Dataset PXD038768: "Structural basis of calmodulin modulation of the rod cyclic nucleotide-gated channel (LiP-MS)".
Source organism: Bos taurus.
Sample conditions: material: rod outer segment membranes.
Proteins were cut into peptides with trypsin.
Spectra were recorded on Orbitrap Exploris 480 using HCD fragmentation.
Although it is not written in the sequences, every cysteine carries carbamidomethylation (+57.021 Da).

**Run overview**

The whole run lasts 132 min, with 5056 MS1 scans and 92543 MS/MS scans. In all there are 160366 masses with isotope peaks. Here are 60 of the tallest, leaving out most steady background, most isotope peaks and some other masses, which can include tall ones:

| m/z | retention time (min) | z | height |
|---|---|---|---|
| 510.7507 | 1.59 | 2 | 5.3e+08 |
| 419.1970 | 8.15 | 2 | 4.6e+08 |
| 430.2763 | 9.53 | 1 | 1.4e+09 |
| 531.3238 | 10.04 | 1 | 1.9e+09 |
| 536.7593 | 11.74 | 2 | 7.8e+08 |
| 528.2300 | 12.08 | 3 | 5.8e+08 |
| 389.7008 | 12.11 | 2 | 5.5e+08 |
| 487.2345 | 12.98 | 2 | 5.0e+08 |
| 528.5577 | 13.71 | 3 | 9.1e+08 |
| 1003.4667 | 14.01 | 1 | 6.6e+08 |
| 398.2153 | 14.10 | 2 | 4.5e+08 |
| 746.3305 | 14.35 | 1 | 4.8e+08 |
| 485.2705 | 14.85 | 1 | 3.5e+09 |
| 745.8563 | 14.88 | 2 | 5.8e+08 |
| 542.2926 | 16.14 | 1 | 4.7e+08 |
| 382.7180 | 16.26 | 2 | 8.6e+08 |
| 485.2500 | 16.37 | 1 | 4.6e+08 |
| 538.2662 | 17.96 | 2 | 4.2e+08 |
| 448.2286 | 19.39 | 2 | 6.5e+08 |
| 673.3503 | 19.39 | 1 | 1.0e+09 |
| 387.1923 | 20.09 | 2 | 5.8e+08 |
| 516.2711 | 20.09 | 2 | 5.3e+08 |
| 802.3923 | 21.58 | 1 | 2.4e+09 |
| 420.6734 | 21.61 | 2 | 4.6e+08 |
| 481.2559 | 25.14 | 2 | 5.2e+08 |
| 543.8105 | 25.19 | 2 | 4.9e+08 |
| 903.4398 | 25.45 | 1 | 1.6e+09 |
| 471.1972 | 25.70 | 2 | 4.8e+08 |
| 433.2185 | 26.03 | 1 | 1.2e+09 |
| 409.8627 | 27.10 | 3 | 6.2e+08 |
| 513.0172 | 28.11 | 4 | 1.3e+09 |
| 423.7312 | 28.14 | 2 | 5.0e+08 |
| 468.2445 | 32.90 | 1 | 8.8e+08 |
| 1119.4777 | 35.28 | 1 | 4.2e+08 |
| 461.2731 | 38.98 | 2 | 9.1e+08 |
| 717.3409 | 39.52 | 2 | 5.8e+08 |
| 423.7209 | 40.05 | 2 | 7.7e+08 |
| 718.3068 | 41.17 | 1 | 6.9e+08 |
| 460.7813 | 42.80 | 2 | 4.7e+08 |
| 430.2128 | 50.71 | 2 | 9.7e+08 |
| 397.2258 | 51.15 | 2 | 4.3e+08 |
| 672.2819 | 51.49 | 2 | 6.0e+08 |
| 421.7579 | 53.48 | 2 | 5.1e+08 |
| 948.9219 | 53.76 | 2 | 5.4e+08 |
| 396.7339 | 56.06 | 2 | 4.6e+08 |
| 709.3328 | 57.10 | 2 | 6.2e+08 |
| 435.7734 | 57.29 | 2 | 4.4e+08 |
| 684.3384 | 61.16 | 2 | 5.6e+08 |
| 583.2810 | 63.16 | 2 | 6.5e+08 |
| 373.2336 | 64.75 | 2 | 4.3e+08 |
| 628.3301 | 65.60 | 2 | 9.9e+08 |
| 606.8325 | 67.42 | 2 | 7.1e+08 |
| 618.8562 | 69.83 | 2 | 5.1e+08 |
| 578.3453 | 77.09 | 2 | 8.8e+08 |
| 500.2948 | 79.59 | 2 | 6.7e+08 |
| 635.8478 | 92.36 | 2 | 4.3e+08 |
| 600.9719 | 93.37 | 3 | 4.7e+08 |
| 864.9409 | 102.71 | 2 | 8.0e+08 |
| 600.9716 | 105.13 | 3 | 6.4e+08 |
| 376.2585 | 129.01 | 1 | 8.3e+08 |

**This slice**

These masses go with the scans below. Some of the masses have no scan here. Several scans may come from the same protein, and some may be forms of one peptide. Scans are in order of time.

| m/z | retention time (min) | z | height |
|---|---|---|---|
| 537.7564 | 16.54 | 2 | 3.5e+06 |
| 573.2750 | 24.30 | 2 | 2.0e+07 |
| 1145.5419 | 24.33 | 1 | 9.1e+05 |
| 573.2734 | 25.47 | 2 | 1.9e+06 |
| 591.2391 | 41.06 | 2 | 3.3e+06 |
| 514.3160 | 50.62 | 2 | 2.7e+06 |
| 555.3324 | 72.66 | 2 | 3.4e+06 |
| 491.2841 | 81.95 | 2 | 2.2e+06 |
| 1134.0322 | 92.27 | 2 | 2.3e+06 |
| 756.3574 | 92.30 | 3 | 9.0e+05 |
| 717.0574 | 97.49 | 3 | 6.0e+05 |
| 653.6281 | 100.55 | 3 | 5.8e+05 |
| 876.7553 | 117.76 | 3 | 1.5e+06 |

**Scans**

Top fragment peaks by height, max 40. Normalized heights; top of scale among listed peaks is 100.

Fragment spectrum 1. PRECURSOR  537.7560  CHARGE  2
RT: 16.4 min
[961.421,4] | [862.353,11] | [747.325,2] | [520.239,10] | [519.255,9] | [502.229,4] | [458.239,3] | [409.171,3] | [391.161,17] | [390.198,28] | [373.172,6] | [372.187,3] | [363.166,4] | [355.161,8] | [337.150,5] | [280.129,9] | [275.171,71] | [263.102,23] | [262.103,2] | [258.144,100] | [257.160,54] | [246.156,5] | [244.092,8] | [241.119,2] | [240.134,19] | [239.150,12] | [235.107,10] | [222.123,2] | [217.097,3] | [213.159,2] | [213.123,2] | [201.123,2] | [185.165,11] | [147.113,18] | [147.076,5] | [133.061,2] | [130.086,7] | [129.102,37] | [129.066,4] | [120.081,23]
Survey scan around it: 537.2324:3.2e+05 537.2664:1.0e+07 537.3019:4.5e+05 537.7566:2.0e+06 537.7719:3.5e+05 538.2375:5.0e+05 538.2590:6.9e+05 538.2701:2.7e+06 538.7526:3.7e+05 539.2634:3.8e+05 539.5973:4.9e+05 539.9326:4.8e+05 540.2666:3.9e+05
Candidates, best first:
#1 IVDDDANNAK: 85%
#2 another sequence or form: 15%
Source protein: CD81 antigen (CD81, Q3ZCD0)
Fragment annotation: y1-H2O (129.102), y1 (147.113), a2 (185.165), y8 (862.353), y1-NH3 (130.086), y9 (961.421), y2-NH3 (201.123), b2 (213.159), y7 (747.325)

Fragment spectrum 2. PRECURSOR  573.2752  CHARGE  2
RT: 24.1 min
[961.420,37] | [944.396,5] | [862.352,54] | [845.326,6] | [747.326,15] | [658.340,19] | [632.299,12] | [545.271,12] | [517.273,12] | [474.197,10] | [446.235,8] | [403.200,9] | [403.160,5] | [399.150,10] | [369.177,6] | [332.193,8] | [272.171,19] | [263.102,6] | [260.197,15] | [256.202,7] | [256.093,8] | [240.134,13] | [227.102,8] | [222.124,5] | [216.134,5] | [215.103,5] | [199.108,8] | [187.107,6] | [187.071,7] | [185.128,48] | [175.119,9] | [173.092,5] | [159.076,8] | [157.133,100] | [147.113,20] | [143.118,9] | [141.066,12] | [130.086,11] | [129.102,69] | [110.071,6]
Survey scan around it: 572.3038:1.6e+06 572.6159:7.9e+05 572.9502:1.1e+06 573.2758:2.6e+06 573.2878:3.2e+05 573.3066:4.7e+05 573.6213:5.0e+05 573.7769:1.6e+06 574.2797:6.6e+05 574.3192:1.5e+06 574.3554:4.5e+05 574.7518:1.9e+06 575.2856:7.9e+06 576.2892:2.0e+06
Compared with scan 1, this peptide measures about 71.04 Da heavier. Shared peaks include that scan's y1, y7, y8 and y9.
Candidates, best first:
#1 AIVDDDANNAK: 99%
Source protein: CD81 antigen (CD81, Q3ZCD0)
Fragment annotation: a2 (157.133), y1-H2O (129.102), y8 (862.352), b2 (185.128), y9 (961.420), y1 (147.113), y7 (747.326), y6 (632.299), y5 (517.273), y1-NH3 (130.086), y3 (332.193), y4 (446.235), internal DA-CO (159.076), a3 (256.202), internal DA (187.071), y8-NH3 (845.326), internal VD-CO (187.107), internal VD (215.103), y9-NH3 (944.396)

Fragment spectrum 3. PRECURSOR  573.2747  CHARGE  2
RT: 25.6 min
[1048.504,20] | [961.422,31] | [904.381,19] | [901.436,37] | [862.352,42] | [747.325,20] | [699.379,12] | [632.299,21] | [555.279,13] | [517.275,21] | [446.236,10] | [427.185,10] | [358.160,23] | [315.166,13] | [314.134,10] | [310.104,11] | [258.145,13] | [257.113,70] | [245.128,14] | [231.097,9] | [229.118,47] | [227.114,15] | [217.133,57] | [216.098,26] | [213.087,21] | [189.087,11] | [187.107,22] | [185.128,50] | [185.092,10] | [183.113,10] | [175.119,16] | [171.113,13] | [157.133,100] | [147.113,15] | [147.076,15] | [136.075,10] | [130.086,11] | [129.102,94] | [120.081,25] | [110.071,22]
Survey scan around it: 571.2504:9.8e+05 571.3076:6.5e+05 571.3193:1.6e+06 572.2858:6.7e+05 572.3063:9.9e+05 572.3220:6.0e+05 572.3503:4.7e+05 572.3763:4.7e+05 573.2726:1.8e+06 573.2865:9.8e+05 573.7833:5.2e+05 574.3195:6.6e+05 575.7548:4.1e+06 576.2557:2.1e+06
The same precursor as scan 2. Shared peaks include that scan's b2, y1, y4, y5, y6, y7, y8 and y9.
Candidates, best first:
#1 AIVDDDANNAK: 99%
Source protein: CD81 antigen (CD81, Q3ZCD0)
Fragment annotation: a2 (157.133), y1-H2O (129.102), b2 (185.128), y8 (862.352), y9 (961.422), y6 (632.299), y5 (517.275), y7 (747.325), y1 (147.113), y3-NH3 (315.166), y1-NH3 (130.086), y4 (446.236)

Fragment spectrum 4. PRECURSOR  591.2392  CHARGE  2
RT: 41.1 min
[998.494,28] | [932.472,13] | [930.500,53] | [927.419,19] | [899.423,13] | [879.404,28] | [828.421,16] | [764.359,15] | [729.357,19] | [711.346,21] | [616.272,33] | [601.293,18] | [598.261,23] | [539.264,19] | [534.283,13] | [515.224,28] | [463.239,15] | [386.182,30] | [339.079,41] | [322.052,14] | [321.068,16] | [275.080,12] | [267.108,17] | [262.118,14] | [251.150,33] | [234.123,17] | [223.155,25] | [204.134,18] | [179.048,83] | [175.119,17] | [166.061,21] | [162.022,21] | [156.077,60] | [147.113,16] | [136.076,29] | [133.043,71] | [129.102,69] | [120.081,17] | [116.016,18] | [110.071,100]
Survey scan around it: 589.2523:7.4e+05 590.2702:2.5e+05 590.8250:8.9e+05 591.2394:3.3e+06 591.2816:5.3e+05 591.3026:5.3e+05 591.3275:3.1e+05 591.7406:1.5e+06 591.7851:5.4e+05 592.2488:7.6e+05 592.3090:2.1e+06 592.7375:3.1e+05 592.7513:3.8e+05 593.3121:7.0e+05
Candidates, best first:
#1 TFHETLNCC: 99%
Source protein: CD81 antigen (CD81, Q3ZCD0)
Fragment annotation: Imm-H (110.071), y1 (179.048), Imm-C(cam) (133.043), y2 (339.079), b5 (616.272), b3 (386.182), b4 (515.224), b5-H2O (598.261), b6-H2O (711.346), b6 (729.357), Imm-F (120.081), y2-H2O (321.068)

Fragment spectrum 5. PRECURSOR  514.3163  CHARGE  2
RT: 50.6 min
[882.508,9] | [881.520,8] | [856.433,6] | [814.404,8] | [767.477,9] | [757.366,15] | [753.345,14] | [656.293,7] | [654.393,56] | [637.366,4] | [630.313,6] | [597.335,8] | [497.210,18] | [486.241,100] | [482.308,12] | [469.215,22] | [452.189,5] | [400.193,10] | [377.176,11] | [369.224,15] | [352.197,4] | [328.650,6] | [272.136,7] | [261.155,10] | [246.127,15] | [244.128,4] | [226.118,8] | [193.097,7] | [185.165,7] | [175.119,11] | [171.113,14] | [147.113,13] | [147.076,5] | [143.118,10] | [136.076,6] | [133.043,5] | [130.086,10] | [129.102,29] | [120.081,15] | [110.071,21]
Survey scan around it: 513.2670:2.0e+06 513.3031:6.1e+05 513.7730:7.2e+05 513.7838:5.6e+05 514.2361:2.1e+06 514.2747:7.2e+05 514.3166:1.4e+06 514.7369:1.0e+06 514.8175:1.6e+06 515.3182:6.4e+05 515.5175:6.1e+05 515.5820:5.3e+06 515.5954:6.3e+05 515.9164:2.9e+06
Candidates, best first:
#1 RIIGVDINK: 75%
#2 another sequence or form: 25%
Source protein: Alcohol dehydrogenase class-3 (ADH5, Q3ZC42), if the peptide is right
Fragment annotation: b6 (654.393), y1-H2O (129.102), y1 (147.113), y2 (261.155), y1-NH3 (130.086), b7 (767.477), b8 (881.520), y2-NH3 (244.128), b6-NH3 (637.366)

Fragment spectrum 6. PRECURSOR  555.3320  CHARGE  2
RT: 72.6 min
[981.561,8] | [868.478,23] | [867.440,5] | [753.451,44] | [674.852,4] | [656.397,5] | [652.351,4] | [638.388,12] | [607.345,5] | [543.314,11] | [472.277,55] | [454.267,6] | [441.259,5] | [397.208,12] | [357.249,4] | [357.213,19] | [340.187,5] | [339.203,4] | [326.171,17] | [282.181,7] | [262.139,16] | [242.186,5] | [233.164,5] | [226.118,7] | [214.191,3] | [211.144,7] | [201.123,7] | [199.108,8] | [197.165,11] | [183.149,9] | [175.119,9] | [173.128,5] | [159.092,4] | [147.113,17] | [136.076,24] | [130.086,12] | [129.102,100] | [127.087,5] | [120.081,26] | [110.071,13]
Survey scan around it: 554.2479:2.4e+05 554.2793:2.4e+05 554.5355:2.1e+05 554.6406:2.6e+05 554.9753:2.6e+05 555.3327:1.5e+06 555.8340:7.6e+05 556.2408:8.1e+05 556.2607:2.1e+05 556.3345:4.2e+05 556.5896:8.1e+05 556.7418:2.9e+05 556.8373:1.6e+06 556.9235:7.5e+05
Candidates, best first:
#1 KIDPLAPLDK: 99%
Source protein: Alcohol dehydrogenase class-3 (ADH5, Q3ZC42)
Fragment annotation: y1-H2O (129.102), y4 (472.277), y7 (753.451), y8 (868.478), b3 (357.213), y1 (147.113), internal IDP (326.171), y2 (262.139), y1-NH3 (130.086), b6 (638.388), internal DPLA (397.208), y5 (543.314), internal PL-CO (183.149), y9 (981.561), internal PL (211.144), internal PLA (282.181), b4 (454.267), internal PLAPLD (607.345), b2 (242.186), b3-NH3 (340.187), y6 (656.397), b3-H2O (339.203), a2 (214.191)

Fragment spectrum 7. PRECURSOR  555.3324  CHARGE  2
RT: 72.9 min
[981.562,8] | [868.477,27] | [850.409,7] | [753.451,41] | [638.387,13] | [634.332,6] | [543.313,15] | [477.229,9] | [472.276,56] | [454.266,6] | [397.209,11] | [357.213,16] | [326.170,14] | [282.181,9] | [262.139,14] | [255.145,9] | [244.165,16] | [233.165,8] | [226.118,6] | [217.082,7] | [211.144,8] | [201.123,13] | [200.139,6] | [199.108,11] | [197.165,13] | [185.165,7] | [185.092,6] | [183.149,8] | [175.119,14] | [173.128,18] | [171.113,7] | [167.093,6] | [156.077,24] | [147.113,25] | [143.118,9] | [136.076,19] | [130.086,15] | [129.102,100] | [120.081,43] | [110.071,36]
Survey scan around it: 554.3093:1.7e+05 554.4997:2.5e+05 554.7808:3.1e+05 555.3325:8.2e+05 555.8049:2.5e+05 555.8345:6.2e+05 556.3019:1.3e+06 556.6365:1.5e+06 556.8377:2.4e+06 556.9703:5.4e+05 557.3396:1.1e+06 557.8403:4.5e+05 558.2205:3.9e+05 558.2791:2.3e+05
The same precursor as scan 6 and at about the same time. The peaks in common include scan 6's b6, y1, y2, y4, y5, y7, y8 and y9.
Candidates, best first:
#1 KIDPLAPLDK: 99%
Source protein: Alcohol dehydrogenase class-3 (ADH5, Q3ZC42)
Fragment annotation: y1-H2O (129.102), y4 (472.276), y7 (753.451), y8 (868.477), y1 (147.113), b3 (357.213), y5 (543.313), y1-NH3 (130.086), y2 (262.139), internal IDP (326.170), b6 (638.387), internal DPLA (397.209), internal PLA (282.181), y9 (981.562), b4 (454.266)

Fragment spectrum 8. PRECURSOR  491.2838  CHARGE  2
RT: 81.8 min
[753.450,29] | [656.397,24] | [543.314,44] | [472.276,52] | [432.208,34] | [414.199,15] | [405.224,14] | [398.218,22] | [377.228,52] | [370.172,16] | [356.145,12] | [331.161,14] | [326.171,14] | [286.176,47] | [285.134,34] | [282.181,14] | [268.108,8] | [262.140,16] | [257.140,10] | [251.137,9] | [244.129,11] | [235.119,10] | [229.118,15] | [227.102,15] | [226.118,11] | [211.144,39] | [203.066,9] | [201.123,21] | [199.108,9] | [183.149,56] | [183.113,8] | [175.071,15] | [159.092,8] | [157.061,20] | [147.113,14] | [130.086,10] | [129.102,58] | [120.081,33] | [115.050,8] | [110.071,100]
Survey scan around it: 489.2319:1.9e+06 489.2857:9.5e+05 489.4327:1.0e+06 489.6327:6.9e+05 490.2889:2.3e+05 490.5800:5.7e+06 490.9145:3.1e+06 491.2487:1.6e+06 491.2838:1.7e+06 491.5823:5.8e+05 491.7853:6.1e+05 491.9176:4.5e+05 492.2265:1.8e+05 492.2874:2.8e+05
Compared with scan 6, the neutral mass is about 128.10 Da lighter. Recurring here: that scan's y1, y2, y4, y5, y6 and y7. Shifted by that mass: that scan's b3 to 229.118 (b2 here), b4 to 326.171 (b3 here).
Candidates, best first:
#1 IDPLAPLDK: 99%
Source protein: Alcohol dehydrogenase class-3 (ADH5, Q3ZC42)
Fragment annotation: y1-H2O (129.102), y4 (472.276), y7 2+ (377.228), y5 (543.314), y7 (753.450), y6 (656.397), a2 (201.123), y2 (262.140), b2 (229.118), b3 (326.171), internal PLA (282.181), y1 (147.113), y2-H2O (244.129), y1-NH3 (130.086)

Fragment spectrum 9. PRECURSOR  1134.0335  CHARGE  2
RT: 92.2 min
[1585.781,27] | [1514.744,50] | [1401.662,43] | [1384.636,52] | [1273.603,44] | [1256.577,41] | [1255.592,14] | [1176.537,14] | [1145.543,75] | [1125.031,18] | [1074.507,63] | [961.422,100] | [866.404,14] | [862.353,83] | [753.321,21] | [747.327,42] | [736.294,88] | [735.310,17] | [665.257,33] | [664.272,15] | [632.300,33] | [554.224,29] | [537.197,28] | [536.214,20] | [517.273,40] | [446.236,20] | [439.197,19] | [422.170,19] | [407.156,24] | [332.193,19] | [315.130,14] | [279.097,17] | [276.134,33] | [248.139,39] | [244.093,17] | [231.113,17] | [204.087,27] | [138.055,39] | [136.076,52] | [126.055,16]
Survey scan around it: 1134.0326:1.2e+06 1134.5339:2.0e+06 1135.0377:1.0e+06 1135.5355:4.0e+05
Relative to scan 2, this peptide measures about 1121.52 Da heavier. Shared peaks include scan 2's y3, y4, y5, y6, y7, y8 and y9.
Candidates, best first:
#1 QFYDQALQQAIVDDDANNAK: 99%
Source protein: CD81 antigen (CD81, Q3ZCD0)
Fragment annotation: y9 (961.422), b6-NH3 (736.294), y8 (862.353), y11 (1145.543), y10 (1074.507), Imm-Y (136.076), y13-NH3 (1384.636), y14 (1514.744), y12 (1273.603), y13 (1401.662), y7 (747.327), y12-NH3 (1256.577), y5 (517.273), a2 (248.139), b5-NH3 (665.257), y6 (632.300), b2 (276.134), b4 (554.224), b4-NH3 (537.197), y15 (1585.781), internal YDQ (407.156), b6 (753.321), b4-H2O (536.214), y4 (446.236), b3 (439.197), b3-NH3 (422.170), y3 (332.193), parent-H2O 2+ (1125.031), b6-H2O (735.310), internal DQ (244.093), internal YD (279.097), b5-H2O (664.272), internal DQA (315.130), b7 (866.404), b10-NH3 (1176.537), y12-H2O (1255.592)

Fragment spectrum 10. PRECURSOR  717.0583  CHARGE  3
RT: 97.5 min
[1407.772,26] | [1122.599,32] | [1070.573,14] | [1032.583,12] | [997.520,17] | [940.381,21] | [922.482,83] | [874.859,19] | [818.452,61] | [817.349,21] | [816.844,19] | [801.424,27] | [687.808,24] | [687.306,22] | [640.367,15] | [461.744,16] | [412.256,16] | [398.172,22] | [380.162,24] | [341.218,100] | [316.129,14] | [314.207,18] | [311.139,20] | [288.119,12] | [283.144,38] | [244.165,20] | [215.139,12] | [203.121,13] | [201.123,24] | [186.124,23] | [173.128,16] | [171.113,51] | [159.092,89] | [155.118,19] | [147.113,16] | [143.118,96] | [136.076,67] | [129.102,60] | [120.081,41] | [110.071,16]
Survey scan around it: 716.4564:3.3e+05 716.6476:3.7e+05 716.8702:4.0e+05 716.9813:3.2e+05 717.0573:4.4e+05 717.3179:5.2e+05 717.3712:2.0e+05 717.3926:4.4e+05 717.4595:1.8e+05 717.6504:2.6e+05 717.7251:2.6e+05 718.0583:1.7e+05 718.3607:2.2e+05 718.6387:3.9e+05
Candidates, best first:
#1 VAWEAGKPLSIEEVEVAPPK: 90%
Source protein: Alcohol dehydrogenase class-3 (ADH5, Q3ZC42)
Fragment annotation: y3 (341.218), a2 (143.118), Imm-W (159.092), y1-H2O (129.102), b2 (171.113), y13 (1407.772), y2 (244.165), internal LSI (314.207), y9 (997.520), y1 (147.113), y4 (412.256), y6 (640.367)

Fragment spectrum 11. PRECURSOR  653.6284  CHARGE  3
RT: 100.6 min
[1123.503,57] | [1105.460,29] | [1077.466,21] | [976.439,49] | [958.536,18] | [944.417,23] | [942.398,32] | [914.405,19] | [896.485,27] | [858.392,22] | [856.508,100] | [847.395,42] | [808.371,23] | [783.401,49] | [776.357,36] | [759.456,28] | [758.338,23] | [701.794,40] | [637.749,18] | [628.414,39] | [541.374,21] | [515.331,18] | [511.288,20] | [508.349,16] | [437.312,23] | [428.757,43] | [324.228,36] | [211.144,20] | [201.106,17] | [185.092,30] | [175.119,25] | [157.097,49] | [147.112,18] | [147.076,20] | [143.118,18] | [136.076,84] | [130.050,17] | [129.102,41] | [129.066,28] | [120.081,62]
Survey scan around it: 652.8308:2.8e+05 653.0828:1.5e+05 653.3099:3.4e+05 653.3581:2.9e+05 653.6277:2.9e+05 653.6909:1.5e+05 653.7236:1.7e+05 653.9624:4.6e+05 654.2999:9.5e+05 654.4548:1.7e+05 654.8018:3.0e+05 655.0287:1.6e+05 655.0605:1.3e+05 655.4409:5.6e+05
Candidates, best first:
#1 AGDTVIPLYIPQCGECK with a calcium ion in place of two protons (+37.947 Da) (unlocalised): 35%
#2 another sequence or form: 65%
Source protein: Alcohol dehydrogenase class-3 (ADH5, Q3ZC42), if the peptide is right
Fragment annotation: Imm-Y (136.076), y1-H2O (129.102), y11 2+ (701.794), b2 (129.066), y12 2+ (758.338), y16 2+ (944.417), y14 2+ (858.392), y1 (147.112)

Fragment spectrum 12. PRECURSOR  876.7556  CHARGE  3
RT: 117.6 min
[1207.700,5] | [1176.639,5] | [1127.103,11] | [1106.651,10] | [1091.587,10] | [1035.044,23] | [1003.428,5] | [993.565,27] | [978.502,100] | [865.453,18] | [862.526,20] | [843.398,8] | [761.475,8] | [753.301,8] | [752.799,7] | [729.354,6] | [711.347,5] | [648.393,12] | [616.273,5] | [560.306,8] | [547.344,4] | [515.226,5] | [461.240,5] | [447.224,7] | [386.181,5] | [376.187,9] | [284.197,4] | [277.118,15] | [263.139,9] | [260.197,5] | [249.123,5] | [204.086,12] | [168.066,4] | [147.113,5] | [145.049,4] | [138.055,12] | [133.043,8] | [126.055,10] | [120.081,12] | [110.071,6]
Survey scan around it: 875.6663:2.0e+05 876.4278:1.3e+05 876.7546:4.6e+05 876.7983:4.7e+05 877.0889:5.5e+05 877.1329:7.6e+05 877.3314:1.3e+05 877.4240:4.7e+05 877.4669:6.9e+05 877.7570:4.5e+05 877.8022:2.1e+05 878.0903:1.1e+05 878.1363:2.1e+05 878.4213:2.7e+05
Compared with scan 4, this peptide measures about 1446.78 Da heavier. The peaks in common include that scan's b3, b4, b5 and b6.
Candidates, best first:
#1 TFHETLNCCGSNTLMTLTTSVLK: 99%
Source protein: CD81 antigen (CD81, Q3ZCD0)
Fragment annotation: y9 (993.565), y8 (862.526), y6 (648.393), Imm-F (120.081), y10 (1106.651), y7 (761.475), b7 (843.398), Imm-C(cam) (133.043), b13-H2O 2+ M+1 (753.301), internal TLMT (447.224), b13-H2O 2+ (752.799), Imm-H (110.071), b6 (729.354), b3 (386.181), y11 (1207.700), b8 (1003.428), y2 (260.197), b6-H2O (711.347), b4 (515.226), b2 (249.123), b5 (616.273), y1 (147.113), y5 (547.344)

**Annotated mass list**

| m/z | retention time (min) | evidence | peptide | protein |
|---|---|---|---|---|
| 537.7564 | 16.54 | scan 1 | IVDDDANNAK | CD81 |
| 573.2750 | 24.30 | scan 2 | AIVDDDANNAK | CD81 |
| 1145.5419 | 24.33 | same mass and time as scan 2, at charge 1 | AIVDDDANNAK | CD81 |
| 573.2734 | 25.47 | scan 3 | AIVDDDANNAK | CD81 |
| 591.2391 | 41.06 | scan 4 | TFHETLNCC | CD81 |
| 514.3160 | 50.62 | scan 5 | RIIGVDINK (uncertain) | ADH5, if the peptide is right |
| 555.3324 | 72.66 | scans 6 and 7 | KIDPLAPLDK | ADH5 |
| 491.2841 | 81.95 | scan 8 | IDPLAPLDK | ADH5 |
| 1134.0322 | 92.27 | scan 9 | QFYDQALQQAIVDDDANNAK | CD81 |
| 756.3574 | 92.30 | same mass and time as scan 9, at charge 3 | QFYDQALQQAIVDDDANNAK | CD81 |
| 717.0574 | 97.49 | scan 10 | VAWEAGKPLSIEEVEVAPPK | ADH5 |
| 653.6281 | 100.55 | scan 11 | AGDTVIPLYIPQCGECK with a calcium ion in place of two protons (+37.947 Da) (unlocalised) (only a guess) | ADH5, if the peptide is right |
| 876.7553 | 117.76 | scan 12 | TFHETLNCCGSNTLMTLTTSVLK | CD81 |

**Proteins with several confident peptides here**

- Scans 1, 2, 3, 4, 9 and 12: 5 peptides of CD81 antigen (CD81, Q3ZCD0). These scans cover residues 125-144 and 149-171 of its 236 residues.
- Scans 6, 7, 8 and 10: 3 peptides of Alcohol dehydrogenase class-3 (ADH5, Q3ZC42). These scans cover residues 12-31 and 159-168 of its 374 residues. Scans 5 and 11 may belong here too.